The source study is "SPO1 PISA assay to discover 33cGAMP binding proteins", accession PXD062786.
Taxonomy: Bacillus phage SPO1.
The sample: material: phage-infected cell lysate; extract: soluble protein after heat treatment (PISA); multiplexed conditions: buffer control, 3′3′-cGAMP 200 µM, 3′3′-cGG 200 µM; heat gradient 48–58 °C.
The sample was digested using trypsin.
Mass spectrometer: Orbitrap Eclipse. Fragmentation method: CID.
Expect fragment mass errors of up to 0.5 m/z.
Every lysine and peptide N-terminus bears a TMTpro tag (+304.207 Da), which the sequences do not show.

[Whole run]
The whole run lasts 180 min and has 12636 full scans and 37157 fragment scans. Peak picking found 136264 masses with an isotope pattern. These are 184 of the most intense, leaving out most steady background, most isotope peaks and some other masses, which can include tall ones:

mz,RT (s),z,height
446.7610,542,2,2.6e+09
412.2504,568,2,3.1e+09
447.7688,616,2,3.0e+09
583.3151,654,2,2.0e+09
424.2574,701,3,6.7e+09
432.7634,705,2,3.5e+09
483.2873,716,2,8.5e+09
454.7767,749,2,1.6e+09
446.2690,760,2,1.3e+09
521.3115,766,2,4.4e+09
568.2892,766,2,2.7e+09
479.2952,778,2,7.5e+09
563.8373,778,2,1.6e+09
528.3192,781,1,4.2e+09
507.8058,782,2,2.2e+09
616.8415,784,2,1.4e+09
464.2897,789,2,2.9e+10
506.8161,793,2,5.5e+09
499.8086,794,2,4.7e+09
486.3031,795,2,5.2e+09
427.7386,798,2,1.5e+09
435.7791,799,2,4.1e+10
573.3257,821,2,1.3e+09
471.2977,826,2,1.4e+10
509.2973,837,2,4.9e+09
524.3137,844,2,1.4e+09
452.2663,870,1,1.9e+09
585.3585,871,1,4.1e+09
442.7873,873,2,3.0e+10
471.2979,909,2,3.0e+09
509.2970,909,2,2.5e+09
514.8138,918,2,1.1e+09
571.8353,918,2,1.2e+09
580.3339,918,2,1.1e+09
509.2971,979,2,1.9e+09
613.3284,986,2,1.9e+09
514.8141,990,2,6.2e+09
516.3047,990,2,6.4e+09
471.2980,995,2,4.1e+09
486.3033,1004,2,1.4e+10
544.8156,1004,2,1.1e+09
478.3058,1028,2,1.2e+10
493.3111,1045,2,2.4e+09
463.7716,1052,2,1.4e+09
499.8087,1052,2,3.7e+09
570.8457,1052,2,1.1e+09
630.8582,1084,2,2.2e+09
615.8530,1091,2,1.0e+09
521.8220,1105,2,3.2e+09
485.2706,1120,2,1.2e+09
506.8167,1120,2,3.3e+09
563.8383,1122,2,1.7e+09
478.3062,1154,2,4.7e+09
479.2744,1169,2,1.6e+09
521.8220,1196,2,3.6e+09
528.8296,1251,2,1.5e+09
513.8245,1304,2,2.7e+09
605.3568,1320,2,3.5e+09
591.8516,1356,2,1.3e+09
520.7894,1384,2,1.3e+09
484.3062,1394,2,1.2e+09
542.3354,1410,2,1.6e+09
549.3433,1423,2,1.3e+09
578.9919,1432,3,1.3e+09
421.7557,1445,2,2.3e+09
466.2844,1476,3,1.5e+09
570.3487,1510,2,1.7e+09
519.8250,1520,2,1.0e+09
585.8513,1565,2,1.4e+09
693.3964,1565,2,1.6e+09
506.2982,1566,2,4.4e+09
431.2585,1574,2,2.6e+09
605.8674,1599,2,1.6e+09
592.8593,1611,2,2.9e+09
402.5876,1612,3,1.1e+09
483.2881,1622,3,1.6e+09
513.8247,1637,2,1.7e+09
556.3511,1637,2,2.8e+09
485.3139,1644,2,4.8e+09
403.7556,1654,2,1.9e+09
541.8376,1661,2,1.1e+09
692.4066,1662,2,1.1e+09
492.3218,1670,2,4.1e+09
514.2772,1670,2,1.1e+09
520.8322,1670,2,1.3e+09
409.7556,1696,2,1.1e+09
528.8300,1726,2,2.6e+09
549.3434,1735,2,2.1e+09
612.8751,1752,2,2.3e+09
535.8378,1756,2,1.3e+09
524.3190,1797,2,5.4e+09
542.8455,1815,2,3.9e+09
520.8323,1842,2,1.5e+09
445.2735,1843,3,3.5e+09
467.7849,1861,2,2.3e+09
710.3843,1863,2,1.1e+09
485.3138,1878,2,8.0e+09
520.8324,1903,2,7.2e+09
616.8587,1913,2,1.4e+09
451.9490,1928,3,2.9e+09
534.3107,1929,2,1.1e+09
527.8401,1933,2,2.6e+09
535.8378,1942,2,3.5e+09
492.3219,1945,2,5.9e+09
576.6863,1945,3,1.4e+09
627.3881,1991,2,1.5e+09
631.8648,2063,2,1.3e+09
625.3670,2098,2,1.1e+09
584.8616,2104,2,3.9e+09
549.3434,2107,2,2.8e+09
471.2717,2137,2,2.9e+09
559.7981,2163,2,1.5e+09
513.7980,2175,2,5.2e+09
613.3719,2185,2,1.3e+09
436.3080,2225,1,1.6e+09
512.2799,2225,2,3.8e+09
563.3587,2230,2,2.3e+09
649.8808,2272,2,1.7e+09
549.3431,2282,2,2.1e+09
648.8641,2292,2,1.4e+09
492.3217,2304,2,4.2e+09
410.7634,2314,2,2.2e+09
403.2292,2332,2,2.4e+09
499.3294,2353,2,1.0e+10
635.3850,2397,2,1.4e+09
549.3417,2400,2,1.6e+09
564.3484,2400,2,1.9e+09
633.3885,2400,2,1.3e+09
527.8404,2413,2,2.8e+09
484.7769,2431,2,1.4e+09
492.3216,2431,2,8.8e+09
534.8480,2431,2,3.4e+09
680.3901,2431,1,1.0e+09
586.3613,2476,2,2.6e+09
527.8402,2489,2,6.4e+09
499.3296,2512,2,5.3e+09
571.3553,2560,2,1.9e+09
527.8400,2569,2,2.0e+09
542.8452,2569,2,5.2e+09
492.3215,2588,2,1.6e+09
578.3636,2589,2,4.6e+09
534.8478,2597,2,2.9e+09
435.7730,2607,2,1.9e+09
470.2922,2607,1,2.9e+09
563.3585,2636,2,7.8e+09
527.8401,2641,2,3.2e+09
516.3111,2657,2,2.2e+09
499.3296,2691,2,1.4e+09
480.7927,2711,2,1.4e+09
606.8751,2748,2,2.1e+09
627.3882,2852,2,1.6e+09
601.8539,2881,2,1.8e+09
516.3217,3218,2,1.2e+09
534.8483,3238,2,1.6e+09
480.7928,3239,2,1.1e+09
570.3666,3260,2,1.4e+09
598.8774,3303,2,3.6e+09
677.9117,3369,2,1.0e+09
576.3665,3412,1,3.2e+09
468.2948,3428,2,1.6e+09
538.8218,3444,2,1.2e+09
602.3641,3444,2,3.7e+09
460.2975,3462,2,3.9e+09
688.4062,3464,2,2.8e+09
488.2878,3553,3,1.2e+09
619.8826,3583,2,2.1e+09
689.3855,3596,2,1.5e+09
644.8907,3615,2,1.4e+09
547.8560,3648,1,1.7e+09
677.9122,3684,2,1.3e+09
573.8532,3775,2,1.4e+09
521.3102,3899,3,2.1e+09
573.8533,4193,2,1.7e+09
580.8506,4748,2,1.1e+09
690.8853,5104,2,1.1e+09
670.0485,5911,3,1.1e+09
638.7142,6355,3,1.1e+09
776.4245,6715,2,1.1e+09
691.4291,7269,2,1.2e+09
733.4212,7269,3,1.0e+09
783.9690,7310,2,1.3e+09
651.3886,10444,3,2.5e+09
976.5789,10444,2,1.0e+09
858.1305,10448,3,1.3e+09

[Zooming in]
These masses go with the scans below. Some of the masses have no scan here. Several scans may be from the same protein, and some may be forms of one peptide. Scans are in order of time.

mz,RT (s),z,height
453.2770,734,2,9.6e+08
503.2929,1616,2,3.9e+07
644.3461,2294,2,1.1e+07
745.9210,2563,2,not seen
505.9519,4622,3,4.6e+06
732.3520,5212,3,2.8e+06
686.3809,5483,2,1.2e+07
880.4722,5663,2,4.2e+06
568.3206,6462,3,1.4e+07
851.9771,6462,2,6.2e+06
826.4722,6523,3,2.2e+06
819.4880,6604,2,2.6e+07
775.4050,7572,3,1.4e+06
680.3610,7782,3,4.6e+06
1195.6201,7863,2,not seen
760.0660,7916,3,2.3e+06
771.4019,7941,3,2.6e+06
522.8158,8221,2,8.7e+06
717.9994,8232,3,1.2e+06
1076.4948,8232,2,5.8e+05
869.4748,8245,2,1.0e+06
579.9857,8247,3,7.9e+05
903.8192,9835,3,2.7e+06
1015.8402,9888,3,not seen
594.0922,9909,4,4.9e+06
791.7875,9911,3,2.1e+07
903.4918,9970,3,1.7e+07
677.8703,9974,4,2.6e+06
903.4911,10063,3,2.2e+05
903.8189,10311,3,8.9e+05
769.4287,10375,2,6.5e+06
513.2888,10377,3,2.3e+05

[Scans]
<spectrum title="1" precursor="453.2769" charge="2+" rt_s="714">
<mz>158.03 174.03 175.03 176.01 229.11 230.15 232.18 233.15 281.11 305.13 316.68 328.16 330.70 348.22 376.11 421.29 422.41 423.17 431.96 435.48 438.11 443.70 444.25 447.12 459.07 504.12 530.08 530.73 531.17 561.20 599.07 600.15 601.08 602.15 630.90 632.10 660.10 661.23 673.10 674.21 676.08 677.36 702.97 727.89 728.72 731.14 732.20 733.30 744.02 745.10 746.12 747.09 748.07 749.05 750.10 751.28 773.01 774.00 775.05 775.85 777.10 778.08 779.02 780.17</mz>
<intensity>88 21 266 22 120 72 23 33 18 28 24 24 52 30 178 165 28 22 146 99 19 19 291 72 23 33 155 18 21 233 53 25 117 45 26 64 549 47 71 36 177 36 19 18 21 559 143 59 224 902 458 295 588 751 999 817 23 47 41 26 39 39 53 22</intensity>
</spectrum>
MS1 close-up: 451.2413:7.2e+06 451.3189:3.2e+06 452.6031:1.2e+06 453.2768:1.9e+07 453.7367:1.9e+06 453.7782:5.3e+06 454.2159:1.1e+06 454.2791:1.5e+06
Assignments: {"y1-NH3": 158.03, "y1": 175.03, "y2-NH3": 229.11, "a1": 348.22, "b1": 376.11, "p-H2O(2+)": 444.25, "b2": 447.12, "y5": 459.07, "b3": 504.12, "y6": 530.08, "b4": 561.20, "b5": 660.10, "b5 iso1": 661.23, "b6": 731.14, "b6 iso1": 732.20}
Candidate sequences:
#1 AAGGVAR [75%]

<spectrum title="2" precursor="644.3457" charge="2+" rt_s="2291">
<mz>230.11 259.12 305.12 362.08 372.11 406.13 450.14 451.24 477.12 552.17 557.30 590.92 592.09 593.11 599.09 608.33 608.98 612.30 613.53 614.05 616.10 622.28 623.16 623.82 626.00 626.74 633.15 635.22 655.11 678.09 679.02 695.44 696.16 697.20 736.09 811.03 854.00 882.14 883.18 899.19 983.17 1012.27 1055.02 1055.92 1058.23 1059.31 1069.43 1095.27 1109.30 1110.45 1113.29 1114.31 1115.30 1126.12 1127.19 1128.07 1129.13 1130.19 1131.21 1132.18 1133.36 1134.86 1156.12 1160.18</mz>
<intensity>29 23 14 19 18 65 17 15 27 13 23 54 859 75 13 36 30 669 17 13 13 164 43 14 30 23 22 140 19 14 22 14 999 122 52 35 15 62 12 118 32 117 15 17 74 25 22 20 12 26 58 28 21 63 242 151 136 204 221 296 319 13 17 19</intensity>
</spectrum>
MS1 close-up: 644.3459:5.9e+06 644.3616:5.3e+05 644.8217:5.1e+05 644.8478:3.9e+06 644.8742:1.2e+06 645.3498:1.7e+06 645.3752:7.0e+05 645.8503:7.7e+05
Assignments: {"b2": 477.12, "b3": 592.09, "b3 iso1": 593.11, "y5": 608.98, "p-H2O(2+)": 635.22, "y6": 696.16, "y6 iso1": 697.20, "b5": 736.09, "y7": 811.03, "b6": 899.19, "b7": 1012.27, "b8-H2O": 1095.27, "b8": 1113.29, "b8 iso1": 1114.31}
Candidate sequences:
#1 TADSGYLTR [99%]

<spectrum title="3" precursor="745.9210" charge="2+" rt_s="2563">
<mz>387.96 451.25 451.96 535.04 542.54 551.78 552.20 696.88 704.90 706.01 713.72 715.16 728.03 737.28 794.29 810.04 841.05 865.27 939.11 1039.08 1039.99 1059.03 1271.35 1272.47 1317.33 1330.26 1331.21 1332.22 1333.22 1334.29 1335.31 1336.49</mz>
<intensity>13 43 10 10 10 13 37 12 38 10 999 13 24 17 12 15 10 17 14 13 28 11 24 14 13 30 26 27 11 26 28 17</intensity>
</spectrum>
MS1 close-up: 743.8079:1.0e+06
Assignments: {"y1": 451.25, "y2": 552.20}
Candidate sequences:
#1 M[Oxidation]SSAIETK [90%]

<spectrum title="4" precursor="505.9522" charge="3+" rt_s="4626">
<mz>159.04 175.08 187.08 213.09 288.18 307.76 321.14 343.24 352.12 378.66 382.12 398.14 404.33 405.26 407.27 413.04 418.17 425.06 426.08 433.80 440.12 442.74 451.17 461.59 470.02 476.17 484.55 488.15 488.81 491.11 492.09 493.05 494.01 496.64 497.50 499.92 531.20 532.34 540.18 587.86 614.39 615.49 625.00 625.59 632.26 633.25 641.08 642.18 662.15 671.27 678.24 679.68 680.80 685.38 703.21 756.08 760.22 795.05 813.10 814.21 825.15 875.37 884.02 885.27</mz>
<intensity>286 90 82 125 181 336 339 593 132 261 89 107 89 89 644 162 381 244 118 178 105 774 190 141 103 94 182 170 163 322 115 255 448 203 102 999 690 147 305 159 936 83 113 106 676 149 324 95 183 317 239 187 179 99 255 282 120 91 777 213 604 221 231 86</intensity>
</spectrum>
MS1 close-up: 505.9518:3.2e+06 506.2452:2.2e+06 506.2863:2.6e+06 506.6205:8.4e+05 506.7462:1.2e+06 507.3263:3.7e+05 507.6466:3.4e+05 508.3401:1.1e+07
Assignments: {"y1": 175.08, "y3(2+)": 213.09, "y2": 288.18, "y5(2+)": 321.14, "y6(2+)": 378.66, "y7(2+)": 407.27, "b1": 418.17, "y3": 425.06, "y8(2+)": 442.74, "b7(2+)": 488.81, "y9(2+)": 493.05, "p-H2O(3+)": 499.92, "b2": 531.20, "b2 iso1": 532.34, "y4": 540.18, "b3": 632.26, "b3 iso1": 633.25, "y5": 641.08, "y5 iso1": 642.18, "b10(2+)": 671.27, "b4": 703.21, "y6": 756.08, "b5": 760.22, "y7": 813.10, "y7 iso1": 814.21, "b6": 875.37, "y8": 884.02}
Candidate sequences:
#1 LLTAGDTDHIR [99%]

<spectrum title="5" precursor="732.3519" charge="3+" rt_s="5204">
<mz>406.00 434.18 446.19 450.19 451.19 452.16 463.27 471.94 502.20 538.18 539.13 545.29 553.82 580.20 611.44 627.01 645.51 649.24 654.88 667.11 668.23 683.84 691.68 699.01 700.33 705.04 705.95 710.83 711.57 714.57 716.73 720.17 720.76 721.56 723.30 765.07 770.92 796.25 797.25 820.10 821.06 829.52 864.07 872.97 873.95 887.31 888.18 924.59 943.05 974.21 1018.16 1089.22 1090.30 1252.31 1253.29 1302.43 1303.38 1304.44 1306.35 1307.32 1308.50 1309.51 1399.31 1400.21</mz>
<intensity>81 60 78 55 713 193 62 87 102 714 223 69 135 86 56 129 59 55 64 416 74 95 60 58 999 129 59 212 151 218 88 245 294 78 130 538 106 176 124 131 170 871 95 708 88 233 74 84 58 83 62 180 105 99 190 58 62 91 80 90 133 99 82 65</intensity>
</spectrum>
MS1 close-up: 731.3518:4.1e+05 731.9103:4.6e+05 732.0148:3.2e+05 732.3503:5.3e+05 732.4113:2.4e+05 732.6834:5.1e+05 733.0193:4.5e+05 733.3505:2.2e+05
Assignments: {"y1-NH3": 434.18, "y1": 451.19, "y2": 538.18, "y2 iso1": 539.13, "y6(2+)": 553.82, "b2": 580.20, "y7(2+)": 611.44, "b8(2+)": 627.01, "y3-H2O": 649.24, "y8(2+)": 654.88, "y3": 667.11, "y3 iso1": 668.23, "b9(2+)": 700.33, "b10(2+)": 765.07, "y10-H2O(2+)": 770.92, "y4": 796.25, "b11(2+)": 829.52, "b12(2+)": 872.97, "b5": 887.31, "b5 iso1": 888.18, "b6": 974.21, "b8": 1252.31, "y8": 1308.50, "y8 iso1": 1309.51}
Candidate sequences:
#1 FQGSYSDYM[Oxidation]EESK [99%]

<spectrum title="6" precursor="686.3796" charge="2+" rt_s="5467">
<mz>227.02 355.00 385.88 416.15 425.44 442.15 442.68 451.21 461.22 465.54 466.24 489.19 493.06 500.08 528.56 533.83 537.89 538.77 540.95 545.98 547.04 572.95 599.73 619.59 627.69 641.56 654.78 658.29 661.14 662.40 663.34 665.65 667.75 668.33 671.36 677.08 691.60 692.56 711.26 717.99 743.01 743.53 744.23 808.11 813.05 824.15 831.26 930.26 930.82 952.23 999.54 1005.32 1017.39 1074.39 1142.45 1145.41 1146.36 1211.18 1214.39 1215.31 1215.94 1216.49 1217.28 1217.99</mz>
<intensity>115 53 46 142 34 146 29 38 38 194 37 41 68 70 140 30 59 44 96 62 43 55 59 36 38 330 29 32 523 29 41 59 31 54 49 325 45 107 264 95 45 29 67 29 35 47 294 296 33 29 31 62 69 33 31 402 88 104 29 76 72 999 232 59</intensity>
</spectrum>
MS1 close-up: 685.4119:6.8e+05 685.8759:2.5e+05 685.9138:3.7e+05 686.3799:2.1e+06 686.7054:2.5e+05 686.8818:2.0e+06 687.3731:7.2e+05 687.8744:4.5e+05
Assignments: {"y2": 227.02, "y4": 355.00, "y5": 442.15, "y6": 540.95, "b4": 661.14, "p-H2O(2+)": 677.08, "y8": 711.26, "b5": 717.99, "y9-H2O": 808.11, "b6": 831.26, "b7": 930.26, "b8": 1017.39, "b9": 1074.39, "b10": 1145.41, "b10 iso1": 1146.36, "b11": 1216.49}
Candidate sequences:
#1 GLADGLVSGAAH [99%]

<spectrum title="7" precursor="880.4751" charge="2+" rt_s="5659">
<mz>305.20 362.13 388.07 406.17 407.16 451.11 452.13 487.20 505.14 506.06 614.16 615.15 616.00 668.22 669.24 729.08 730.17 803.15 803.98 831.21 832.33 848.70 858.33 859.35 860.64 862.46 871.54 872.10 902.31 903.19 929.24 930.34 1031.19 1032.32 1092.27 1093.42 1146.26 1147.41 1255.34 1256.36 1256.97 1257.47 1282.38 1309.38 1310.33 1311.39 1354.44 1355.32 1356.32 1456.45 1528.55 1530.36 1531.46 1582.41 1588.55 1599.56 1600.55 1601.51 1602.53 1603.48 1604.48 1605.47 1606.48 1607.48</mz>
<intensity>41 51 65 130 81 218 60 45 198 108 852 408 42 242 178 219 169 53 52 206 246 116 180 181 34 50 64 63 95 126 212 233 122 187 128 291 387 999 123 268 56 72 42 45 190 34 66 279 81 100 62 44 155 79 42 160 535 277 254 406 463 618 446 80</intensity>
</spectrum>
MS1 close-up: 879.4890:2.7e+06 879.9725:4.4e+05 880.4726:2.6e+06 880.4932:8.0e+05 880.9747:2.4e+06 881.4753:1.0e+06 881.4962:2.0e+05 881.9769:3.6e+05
Assignments: {"b1": 406.17, "y1": 451.11, "y1 iso1": 452.13, "b2-H2O": 487.20, "b2": 505.14, "y2": 614.16, "y2 iso1": 615.15, "b3": 668.22, "y3": 729.08, "b4": 831.21, "y4": 858.33, "b5": 902.31, "y5": 929.24, "b6": 1031.19, "y6": 1092.27, "b7": 1146.26, "y7": 1255.34, "b8": 1309.38, "y8": 1354.44}
Candidate sequences:
#1 TVYYAEDYK [99%]

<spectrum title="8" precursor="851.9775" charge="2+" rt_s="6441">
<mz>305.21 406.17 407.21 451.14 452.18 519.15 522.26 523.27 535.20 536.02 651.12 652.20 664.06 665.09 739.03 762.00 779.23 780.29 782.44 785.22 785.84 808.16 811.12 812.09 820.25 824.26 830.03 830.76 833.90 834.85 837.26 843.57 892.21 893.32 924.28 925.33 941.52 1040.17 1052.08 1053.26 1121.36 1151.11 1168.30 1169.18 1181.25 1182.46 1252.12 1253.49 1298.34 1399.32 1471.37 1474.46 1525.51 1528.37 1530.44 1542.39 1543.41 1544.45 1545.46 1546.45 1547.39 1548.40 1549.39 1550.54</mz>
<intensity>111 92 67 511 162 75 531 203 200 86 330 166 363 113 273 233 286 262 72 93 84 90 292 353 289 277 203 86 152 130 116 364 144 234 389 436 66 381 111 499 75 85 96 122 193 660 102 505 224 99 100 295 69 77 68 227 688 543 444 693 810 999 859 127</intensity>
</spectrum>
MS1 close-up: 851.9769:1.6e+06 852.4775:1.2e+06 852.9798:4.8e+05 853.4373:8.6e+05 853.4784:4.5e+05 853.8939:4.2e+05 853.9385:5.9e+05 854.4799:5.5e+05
Assignments: {"b1": 406.17, "y1": 451.14, "y1 iso1": 452.18, "y2": 522.26, "y2 iso1": 523.27, "b2": 535.20, "b2 iso1": 536.02, "y3": 651.12, "y3 iso1": 652.20, "b3": 664.06, "b3 iso1": 665.09, "y4": 779.23, "b4": 811.12, "y5": 892.21, "b5": 924.28, "y7": 1168.30, "b7": 1181.25}
Candidate sequences:
#1 TEEFLQEAK [99%]

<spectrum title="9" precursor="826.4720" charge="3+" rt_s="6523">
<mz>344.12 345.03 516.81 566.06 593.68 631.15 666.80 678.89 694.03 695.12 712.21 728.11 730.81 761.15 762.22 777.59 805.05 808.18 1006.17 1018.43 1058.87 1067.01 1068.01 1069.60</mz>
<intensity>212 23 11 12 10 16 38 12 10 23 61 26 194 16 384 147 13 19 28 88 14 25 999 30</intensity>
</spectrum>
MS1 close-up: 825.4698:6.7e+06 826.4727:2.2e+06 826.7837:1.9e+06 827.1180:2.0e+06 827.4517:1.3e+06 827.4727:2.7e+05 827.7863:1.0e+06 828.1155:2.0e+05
Assignments: none made
Candidate sequences: unassigned

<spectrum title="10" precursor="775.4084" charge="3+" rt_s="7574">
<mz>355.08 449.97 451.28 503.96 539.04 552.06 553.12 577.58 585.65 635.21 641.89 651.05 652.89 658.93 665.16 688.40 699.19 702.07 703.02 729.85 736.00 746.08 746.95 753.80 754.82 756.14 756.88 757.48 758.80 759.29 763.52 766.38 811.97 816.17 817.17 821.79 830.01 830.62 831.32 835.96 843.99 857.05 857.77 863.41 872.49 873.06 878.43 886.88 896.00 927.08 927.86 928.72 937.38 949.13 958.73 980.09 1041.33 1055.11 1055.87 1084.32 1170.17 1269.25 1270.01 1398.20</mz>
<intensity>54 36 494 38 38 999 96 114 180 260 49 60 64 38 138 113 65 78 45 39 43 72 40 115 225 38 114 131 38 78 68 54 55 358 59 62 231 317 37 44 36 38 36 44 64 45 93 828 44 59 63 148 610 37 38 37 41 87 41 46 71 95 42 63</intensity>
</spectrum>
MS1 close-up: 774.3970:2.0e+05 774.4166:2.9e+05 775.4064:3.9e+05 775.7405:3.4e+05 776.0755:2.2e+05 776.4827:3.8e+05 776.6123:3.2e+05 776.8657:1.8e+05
Assignments: {"y1": 451.28, "b2": 539.04, "y2": 552.06, "y2 iso1": 553.12, "y7(2+)": 577.58, "b7(2+)": 585.65, "b8(2+)": 635.21, "y3": 665.16, "b9(2+)": 699.19, "y10(2+)": 754.82, "b10(2+)": 756.88, "b4": 816.17, "b4 iso1": 817.17, "b11(2+)": 830.62, "b12(2+)": 886.88, "b13-H2O(2+) or b13-NH3(2+)": 928.72, "b13(2+)": 937.38, "b6": 1041.33, "y6": 1055.11, "b7": 1170.17, "b8": 1269.25}
Candidate sequences:
#1 SFNYPQEVQDM[Oxidation]ITK [99%]

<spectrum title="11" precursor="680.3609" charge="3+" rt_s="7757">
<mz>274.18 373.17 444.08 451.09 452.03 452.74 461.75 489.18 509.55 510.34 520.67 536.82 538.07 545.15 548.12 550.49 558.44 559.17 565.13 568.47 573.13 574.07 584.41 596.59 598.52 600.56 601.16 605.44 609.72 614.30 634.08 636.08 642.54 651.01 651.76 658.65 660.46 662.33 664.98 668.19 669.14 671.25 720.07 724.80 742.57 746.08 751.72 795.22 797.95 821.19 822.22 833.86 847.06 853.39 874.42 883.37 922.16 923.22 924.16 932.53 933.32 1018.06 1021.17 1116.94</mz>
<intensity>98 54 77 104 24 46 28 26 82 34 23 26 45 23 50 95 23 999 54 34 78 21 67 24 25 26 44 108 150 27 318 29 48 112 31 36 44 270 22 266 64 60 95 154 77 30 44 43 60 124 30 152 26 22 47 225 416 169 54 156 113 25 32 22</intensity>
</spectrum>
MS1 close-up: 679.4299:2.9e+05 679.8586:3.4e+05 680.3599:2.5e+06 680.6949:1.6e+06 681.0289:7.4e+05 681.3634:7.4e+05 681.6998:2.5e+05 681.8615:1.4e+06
Assignments: {"y2": 274.18, "y3": 373.17, "y4": 444.08, "y8(2+)": 461.75, "b2": 489.18, "b7(2+)": 509.55, "b8(2+)": 559.17, "y5": 573.13, "y5 iso1": 574.07, "y11(2+)": 596.59, "b9(2+)": 609.72, "b10-H2O(2+)": 651.01, "y6": 720.07, "b11-H2O(2+)": 724.80, "y7": 821.19, "y7 iso1": 822.22, "b13(2+)": 833.86, "b14(2+)": 883.37, "y8": 922.16, "y8 iso1": 923.22}
Candidate sequences:
#1 AINEDGNVTTFEAVVR [99%]

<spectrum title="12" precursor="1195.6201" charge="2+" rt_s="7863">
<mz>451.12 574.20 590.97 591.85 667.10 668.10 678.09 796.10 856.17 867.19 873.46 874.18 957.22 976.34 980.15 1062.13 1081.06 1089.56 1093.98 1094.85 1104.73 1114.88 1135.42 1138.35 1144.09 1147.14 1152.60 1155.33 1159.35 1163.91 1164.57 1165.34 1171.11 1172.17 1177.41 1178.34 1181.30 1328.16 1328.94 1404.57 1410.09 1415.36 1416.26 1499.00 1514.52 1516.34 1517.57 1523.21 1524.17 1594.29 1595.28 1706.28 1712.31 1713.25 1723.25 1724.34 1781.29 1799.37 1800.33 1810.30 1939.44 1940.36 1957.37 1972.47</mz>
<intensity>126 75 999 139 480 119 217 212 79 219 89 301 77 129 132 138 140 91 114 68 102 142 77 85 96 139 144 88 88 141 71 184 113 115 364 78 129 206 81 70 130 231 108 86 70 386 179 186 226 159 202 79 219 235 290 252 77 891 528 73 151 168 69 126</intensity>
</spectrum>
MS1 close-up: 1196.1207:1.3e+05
Assignments: {"y1": 451.12, "b3-NH3": 574.20, "b3": 590.97, "b3 iso1": 591.85, "y3": 667.10, "y3 iso1": 668.10, "b4": 678.09, "y4": 796.10, "b6-H2O": 856.17, "y5": 867.19, "b6": 874.18, "b7-H2O": 957.22, "y6": 980.15, "b8": 1062.13, "y8-NH3": 1164.57, "y8": 1181.30, "y10": 1415.36, "y10 iso1": 1416.26, "y11": 1516.34, "b16": 1939.44, "b16 iso1": 1940.36}
Candidate sequences:
#1 NGDSPVTSFSNLAESEK [99%]

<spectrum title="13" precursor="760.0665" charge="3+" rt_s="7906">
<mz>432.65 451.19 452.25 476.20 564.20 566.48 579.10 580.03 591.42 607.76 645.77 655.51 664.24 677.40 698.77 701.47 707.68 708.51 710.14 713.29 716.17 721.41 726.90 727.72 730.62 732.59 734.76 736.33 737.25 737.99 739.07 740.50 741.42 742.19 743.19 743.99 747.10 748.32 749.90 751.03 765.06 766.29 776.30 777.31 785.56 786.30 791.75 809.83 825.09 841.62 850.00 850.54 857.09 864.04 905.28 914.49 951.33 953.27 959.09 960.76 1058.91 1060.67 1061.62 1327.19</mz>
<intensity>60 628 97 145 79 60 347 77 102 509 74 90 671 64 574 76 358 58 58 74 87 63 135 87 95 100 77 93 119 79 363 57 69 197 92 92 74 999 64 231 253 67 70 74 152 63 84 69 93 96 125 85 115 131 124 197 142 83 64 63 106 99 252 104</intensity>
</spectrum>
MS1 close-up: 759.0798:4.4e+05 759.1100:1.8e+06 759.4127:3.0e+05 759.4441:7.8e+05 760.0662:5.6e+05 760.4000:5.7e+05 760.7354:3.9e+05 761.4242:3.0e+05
Assignments: {"y5(2+)": 432.65, "y1": 451.19, "y1 iso1": 452.25, "y6(2+)": 476.20, "y2": 579.10, "y2 iso1": 580.03, "b8(2+)": 607.76, "b9(2+)": 664.24, "b10-H2O(2+)": 698.77, "b10(2+)": 707.68, "b4": 737.25, "y4-H2O": 747.10, "b11-H2O(2+)": 748.32, "y4": 765.06, "b12(2+)": 785.56, "b13(2+)": 850.54, "y5": 864.04, "b14-H2O(2+)": 905.28, "b14(2+)": 914.49, "y6": 951.33, "b6": 953.27}
Candidate sequences:
#1 GLDFSENM[Oxidation]LSVGEQK [99%]

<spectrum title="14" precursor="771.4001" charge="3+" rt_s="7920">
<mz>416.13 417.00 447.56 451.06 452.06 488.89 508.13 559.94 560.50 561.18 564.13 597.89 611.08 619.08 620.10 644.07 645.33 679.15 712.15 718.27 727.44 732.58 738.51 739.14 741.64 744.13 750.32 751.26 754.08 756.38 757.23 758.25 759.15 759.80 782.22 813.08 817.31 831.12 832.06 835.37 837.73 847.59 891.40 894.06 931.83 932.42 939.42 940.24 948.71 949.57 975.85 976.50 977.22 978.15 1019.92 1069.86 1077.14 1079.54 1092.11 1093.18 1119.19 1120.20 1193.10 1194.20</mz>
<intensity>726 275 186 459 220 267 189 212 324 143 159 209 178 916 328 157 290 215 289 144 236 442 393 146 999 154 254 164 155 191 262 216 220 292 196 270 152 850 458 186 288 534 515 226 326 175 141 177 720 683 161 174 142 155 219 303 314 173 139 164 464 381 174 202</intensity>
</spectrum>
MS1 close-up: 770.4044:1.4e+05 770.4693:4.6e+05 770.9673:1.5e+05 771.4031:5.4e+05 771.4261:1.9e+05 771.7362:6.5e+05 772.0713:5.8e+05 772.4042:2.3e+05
Assignments: {"y4": 416.13, "y4 iso1": 417.00, "y8(2+)": 447.56, "y10(2+)": 560.50, "y11(2+)": 611.08, "b4": 619.08, "b4 iso1": 620.10, "y6": 644.07, "y7-H2O": 739.14, "y13(2+)": 741.64, "y7": 757.23, "b6": 831.12, "b6 iso1": 832.06, "y15(2+)": 847.59, "b14(2+)": 891.40, "b15(2+)": 948.71, "b7": 978.15, "b17(2+)": 1019.92, "b18(2+)": 1069.86, "b8": 1092.11, "y10": 1119.19, "y10 iso1": 1120.20}
Candidate sequences:
#1 GAGEPDFNTPQHIIDAAVR [99%]

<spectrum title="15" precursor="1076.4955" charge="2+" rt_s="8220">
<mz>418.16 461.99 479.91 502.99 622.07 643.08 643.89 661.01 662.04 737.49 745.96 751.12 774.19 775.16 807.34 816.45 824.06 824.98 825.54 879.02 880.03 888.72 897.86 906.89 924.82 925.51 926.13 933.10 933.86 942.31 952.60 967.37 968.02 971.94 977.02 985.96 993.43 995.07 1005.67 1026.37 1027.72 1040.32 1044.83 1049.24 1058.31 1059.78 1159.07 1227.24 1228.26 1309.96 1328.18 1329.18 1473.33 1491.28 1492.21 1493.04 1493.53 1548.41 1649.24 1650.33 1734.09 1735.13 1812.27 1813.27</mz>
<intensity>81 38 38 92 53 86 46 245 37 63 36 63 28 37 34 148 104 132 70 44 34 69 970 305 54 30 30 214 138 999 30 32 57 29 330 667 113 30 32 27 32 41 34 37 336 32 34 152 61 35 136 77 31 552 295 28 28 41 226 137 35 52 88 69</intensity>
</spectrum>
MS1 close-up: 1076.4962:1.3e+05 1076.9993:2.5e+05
Assignments: {"b1": 418.16, "y4": 502.99, "b3": 622.07, "y6-H2O": 643.08, "y6-H2O iso1": 643.89, "y6": 661.01, "y6 iso1": 662.04, "b4": 751.12, "y7": 824.06, "b6": 993.43, "y10": 1159.07, "b8": 1227.24, "b8 iso1": 1228.26, "b9": 1328.18, "b9 iso1": 1329.18, "b10-H2O": 1473.33, "b10": 1491.28, "b10 iso1": 1492.21, "b11": 1548.41}
Candidate sequences:
#1 LGFEQNSM[Oxidation]TYGTYASY [99%]

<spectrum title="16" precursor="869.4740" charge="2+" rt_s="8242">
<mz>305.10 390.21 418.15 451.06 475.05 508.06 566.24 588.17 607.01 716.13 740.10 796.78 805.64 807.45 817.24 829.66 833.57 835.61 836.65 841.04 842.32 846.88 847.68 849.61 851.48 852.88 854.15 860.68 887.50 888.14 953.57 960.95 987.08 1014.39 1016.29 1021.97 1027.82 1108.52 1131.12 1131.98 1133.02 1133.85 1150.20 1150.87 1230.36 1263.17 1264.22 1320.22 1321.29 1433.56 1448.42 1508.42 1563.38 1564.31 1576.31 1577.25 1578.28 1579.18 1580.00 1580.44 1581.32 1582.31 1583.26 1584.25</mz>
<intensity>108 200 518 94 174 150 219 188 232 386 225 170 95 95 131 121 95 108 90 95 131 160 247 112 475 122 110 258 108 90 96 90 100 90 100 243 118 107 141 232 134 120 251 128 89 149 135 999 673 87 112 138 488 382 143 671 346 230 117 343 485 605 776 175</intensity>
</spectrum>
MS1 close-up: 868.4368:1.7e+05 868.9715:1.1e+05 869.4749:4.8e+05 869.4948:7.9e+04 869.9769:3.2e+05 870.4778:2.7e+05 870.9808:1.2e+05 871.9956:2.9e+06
Assignments: {"a1": 390.21, "b1": 418.15, "b2": 475.05, "y4": 508.06, "b3": 588.17, "y5": 607.01, "b4": 716.13, "b5": 817.24, "b6": 888.14, "y10": 1150.20, "b9": 1230.36, "y11": 1263.17, "y11 iso1": 1264.22, "y12": 1320.22, "y12 iso1": 1321.29, "b11": 1448.42, "b12": 1563.38, "b12 iso1": 1564.31}
Candidate sequences:
#1 IGLQTANEVFADR [99%]

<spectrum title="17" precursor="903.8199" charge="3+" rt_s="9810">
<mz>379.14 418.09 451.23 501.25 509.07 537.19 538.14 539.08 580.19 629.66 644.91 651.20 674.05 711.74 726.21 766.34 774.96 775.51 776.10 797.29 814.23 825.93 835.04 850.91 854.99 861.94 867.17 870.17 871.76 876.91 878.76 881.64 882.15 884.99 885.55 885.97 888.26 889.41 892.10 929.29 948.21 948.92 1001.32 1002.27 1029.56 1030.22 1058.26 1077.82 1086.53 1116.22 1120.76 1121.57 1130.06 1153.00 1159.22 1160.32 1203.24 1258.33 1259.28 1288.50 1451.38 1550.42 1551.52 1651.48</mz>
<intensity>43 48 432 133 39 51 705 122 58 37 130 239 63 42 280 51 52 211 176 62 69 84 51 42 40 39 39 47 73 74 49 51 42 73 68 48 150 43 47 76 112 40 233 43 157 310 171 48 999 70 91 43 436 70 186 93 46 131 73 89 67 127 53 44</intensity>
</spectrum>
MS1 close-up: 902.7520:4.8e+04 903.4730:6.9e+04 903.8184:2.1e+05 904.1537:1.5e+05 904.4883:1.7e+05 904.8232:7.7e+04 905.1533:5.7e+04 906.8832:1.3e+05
Assignments: {"b1": 418.09, "y1": 451.23, "b7(2+)": 501.25, "y2": 538.14, "y2 iso1": 539.08, "y7(2+)": 580.19, "y8(2+)": 629.66, "b10(2+)": 644.91, "y3": 651.20, "b4": 674.05, "b11(2+)": 726.21, "b12(2+)": 776.10, "y4": 814.23, "y12(2+)": 854.99, "b6": 888.26, "b6 iso1": 889.41, "y5": 929.29, "b15(2+)": 948.21, "b7": 1001.32, "b7 iso1": 1002.27, "b16(2+)": 1030.22, "y6": 1058.26, "b17(2+)": 1086.53, "b18-H2O(2+)": 1120.76, "b18(2+)": 1130.06, "y7": 1159.22, "y7 iso1": 1160.32, "y8": 1258.33, "y8 iso1": 1259.28, "b10": 1288.50, "b11": 1451.38, "b12": 1550.42, "b12 iso1": 1551.52, "b13": 1651.48}
Candidate sequences:
#1 LAGQTLIDN[Deamidated]GYVTEDYISK [95%]

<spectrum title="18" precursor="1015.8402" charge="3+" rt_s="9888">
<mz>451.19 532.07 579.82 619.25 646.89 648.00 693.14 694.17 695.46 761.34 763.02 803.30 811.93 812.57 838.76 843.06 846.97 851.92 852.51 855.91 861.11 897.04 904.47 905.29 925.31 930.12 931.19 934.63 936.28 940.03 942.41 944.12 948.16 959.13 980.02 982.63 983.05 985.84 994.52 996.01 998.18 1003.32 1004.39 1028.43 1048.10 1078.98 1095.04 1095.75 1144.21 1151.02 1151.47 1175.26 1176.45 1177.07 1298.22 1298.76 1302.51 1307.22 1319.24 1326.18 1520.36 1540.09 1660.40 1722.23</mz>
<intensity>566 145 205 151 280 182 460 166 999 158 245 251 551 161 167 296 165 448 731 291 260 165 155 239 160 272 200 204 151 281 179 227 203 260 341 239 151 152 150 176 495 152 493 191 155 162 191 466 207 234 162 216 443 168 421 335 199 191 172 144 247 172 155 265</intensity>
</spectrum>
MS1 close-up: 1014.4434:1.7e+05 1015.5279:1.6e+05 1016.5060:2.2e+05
Assignments: {"y1": 451.19, "y7(2+)": 619.25, "y3": 693.14, "y3 iso1": 694.17, "b3": 695.46, "b11(2+)": 761.34, "y10(2+)": 763.02, "b12(2+)": 811.93, "b13-H2O(2+)": 852.51, "b14(2+)": 905.29, "b6": 934.63, "y13(2+)": 942.41, "y5": 1003.32, "b17(2+)": 1095.75, "y18(2+)": 1176.45, "b18(2+)": 1177.07, "b20(2+)": 1298.22}
Candidate sequences:
#1 NLYPAANDQDDTVSSFFYNQK [99%]

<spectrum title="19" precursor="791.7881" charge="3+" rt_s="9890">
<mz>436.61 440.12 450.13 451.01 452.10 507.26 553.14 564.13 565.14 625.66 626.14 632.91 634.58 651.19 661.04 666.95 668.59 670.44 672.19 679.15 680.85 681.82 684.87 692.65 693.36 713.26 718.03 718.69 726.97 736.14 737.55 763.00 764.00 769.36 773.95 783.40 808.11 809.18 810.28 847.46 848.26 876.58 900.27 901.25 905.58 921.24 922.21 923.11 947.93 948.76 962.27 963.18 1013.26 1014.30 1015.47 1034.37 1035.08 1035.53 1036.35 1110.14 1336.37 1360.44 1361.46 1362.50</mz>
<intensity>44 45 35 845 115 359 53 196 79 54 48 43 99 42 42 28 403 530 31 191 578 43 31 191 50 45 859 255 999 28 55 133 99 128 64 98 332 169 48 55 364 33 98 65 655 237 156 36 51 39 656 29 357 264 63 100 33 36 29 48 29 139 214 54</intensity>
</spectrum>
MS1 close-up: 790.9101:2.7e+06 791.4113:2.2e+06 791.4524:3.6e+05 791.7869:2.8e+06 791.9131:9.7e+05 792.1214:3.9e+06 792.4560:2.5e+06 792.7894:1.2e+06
Assignments: {"y1": 451.01, "y1 iso1": 452.10, "b6(2+)": 507.26, "y7(2+)": 553.14, "y2": 564.13, "y2 iso1": 565.14, "b9(2+)": 634.58, "b10(2+)": 670.44, "y3": 679.15, "y10(2+)": 680.85, "b11(2+)": 726.97, "b4": 763.00, "b12(2+)": 783.40, "y4": 808.11, "y4 iso1": 809.18, "b13(2+)": 848.26, "b5": 900.27, "b5 iso1": 901.25, "b14(2+)": 905.58, "y5": 921.24, "y5 iso1": 922.21, "b15(2+)": 962.27, "b6": 1013.26, "b6 iso1": 1014.30, "y6": 1034.37, "y10": 1360.44}
Candidate sequences:
#1 EISEHIPSAALIEDIK [99%]

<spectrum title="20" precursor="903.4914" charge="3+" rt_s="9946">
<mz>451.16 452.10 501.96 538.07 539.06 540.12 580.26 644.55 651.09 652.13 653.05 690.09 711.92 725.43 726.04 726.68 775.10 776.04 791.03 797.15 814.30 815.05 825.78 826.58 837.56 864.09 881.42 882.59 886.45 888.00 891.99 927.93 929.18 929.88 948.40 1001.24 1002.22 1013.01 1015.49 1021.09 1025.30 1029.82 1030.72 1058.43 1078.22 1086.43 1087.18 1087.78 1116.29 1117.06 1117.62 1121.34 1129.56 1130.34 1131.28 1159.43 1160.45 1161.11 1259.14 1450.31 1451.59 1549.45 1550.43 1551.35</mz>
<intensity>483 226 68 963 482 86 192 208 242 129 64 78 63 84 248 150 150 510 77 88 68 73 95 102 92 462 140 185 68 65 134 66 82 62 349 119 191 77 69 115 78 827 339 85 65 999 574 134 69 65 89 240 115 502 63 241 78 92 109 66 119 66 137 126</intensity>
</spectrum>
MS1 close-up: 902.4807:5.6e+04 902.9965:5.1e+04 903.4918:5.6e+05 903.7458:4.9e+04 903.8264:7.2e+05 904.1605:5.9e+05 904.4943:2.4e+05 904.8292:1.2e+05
Compared with scan 17, the neutral mass is about 0.99 Da lighter. Recurring here: scan 17's y1, y2, y3, y4, y5, y6, y7 and y7(2+).
Assignments: {"y1": 451.16, "y2": 538.07, "y7(2+)": 580.26, "b10(2+)": 644.55, "y3": 651.09, "y3 iso1": 652.13, "b11(2+)": 726.04, "b5 or b12(2+)": 775.10, "y11(2+) or y4-NH3": 797.15, "y4": 814.30, "b13(2+)": 825.78, "b14-H2O(2+)": 881.42, "y5": 929.18, "b15(2+)": 948.40, "b7": 1001.24, "b16(2+)": 1029.82, "y6": 1058.43, "b17(2+)": 1086.43, "b8": 1116.29, "b18(2+)": 1129.56, "y7": 1159.43, "y7 iso1": 1160.45, "b12": 1549.45}
Candidate sequences:
#1 LAGQTLIDNGYVTEDYISK [99%]

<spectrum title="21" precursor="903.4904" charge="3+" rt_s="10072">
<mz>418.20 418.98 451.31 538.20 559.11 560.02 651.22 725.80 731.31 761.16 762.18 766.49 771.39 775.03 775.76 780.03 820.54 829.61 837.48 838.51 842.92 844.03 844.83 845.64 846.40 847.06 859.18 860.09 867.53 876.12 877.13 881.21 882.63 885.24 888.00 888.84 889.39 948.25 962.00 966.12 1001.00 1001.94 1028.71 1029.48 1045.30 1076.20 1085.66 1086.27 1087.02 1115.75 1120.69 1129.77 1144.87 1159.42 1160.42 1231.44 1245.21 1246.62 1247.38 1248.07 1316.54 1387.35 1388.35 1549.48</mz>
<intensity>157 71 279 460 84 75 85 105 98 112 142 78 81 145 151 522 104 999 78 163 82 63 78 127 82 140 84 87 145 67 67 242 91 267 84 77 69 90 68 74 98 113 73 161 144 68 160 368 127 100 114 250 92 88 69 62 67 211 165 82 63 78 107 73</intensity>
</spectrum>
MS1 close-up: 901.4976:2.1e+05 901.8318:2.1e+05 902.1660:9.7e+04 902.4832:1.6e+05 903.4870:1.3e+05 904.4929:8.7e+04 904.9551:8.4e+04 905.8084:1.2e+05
Same precursor as scan 20, but 2 min later. Recurring here: scan 20's b15(2+), b16(2+), b17(2+), b18(2+), y1, y2, y3 and y7.
Assignments: {"b1": 418.20, "y1": 451.31, "y2": 538.20, "y3": 651.22, "b11(2+)": 725.80, "b12-H2O(2+)": 766.49, "b12(2+)": 775.76, "b15(2+)": 948.25, "b16(2+)": 1029.48, "b17(2+)": 1086.27, "b18-H2O(2+)": 1120.69, "b18(2+)": 1129.77, "y7": 1159.42, "y7 iso1": 1160.42}
Candidate sequences:
#1 LAGQTLIDNGYVTEDYISK [90%]

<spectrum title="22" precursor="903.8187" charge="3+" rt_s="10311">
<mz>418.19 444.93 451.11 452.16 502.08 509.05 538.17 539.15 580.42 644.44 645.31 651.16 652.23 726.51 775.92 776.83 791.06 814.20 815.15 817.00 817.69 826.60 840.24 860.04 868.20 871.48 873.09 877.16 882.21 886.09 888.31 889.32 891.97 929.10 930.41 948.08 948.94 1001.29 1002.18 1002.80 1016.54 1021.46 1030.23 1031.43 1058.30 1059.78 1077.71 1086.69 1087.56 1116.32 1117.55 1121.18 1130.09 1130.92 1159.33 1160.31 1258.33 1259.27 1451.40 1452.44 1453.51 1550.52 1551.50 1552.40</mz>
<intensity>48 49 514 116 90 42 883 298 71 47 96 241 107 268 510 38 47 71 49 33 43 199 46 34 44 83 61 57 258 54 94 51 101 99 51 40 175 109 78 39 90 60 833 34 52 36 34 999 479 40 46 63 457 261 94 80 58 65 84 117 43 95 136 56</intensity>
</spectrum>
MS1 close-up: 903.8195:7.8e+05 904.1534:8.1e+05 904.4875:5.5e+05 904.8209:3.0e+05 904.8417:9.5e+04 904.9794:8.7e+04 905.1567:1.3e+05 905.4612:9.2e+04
Assignments: {"b1": 418.19, "y1": 451.11, "y1 iso1": 452.16, "y2": 538.17, "y2 iso1": 539.15, "b10(2+)": 645.31, "y3": 651.16, "y3 iso1": 652.23, "b11(2+)": 726.51, "b12(2+)": 775.92, "y4": 814.20, "y4 iso1": 815.15, "b13(2+)": 826.60, "b14-H2O(2+) or b14-NH3(2+)": 882.21, "y5": 929.10, "b15(2+)": 948.94, "b16(2+)": 1030.23, "y6": 1058.30, "b17(2+)": 1086.69, "b8": 1117.55, "b18(2+)": 1130.09, "y7": 1159.33, "y7 iso1": 1160.31, "y8": 1258.33, "b11": 1451.40, "b12": 1550.52}
Candidate sequences:
#1 LAGQ[Deamidated]TLIDNGYVTEDYISK [35%]
#2 LAGQTLIDN[Deamidated]GYVTEDYISK [15%]
The doubt is over which residue is modified.

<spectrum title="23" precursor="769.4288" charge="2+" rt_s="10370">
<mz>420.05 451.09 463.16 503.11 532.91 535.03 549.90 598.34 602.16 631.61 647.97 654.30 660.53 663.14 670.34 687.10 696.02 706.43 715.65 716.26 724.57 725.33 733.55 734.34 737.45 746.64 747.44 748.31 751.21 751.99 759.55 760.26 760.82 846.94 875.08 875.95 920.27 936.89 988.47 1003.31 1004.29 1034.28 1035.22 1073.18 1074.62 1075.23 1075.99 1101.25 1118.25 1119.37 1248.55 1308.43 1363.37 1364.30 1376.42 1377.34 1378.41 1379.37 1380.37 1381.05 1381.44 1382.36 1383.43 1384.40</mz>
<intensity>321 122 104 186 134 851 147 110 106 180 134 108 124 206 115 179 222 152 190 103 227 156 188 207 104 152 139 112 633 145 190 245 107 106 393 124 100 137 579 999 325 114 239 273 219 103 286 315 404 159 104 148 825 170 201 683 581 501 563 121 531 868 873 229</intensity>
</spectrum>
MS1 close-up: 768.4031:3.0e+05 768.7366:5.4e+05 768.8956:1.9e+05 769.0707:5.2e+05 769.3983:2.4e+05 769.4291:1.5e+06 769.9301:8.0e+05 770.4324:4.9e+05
Assignments: {"b1": 420.05, "y4-NH3": 532.91, "b2": 535.03, "y4": 549.90, "b3": 647.97, "y5": 663.14, "p-H2O(2+)": 760.26, "b5": 875.08, "b5 iso1": 875.95, "b6": 988.47, "y8": 1003.31, "y8 iso1": 1004.29, "b7": 1101.25, "y9": 1118.25, "y9 iso1": 1119.37, "b8": 1248.55, "b9": 1363.37, "b9 iso1": 1364.30}
Candidate sequences:
#1 DDLNIILFDR [99%]

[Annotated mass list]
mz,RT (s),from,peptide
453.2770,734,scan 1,AAGGVAR (uncertain)
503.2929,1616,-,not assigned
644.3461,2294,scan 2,TADSGYLTR
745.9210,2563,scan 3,M[Oxidation]SSAIETK
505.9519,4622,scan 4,LLTAGDTDHIR
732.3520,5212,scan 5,FQGSYSDYM[Oxidation]EESK
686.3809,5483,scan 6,GLADGLVSGAAH
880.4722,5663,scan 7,TVYYAEDYK
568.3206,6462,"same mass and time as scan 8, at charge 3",TEEFLQEAK
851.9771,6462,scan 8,TEEFLQEAK
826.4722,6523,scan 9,not assigned
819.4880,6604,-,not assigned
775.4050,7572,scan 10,SFNYPQEVQDM[Oxidation]ITK
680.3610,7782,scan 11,AINEDGNVTTFEAVVR
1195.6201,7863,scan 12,NGDSPVTSFSNLAESEK
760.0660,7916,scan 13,GLDFSENM[Oxidation]LSVGEQK
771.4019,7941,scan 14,GAGEPDFNTPQHIIDAAVR
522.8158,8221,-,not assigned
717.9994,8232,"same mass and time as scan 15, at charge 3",LGFEQNSM[Oxidation]TYGTYASY
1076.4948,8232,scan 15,LGFEQNSM[Oxidation]TYGTYASY
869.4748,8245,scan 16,IGLQTANEVFADR
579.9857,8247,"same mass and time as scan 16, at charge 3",IGLQTANEVFADR
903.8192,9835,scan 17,LAGQTLIDN[Deamidated]GYVTEDYISK
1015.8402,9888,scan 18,NLYPAANDQDDTVSSFFYNQK
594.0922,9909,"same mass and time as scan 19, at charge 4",EISEHIPSAALIEDIK
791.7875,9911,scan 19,EISEHIPSAALIEDIK
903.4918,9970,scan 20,LAGQTLIDNGYVTEDYISK
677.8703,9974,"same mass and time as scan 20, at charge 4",LAGQTLIDNGYVTEDYISK
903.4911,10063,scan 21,LAGQTLIDNGYVTEDYISK
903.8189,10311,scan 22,LAGQ[Deamidated]TLIDNGYVTEDYISK (only a guess)
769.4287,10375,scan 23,DDLNIILFDR
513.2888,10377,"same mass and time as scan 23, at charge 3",DDLNIILFDR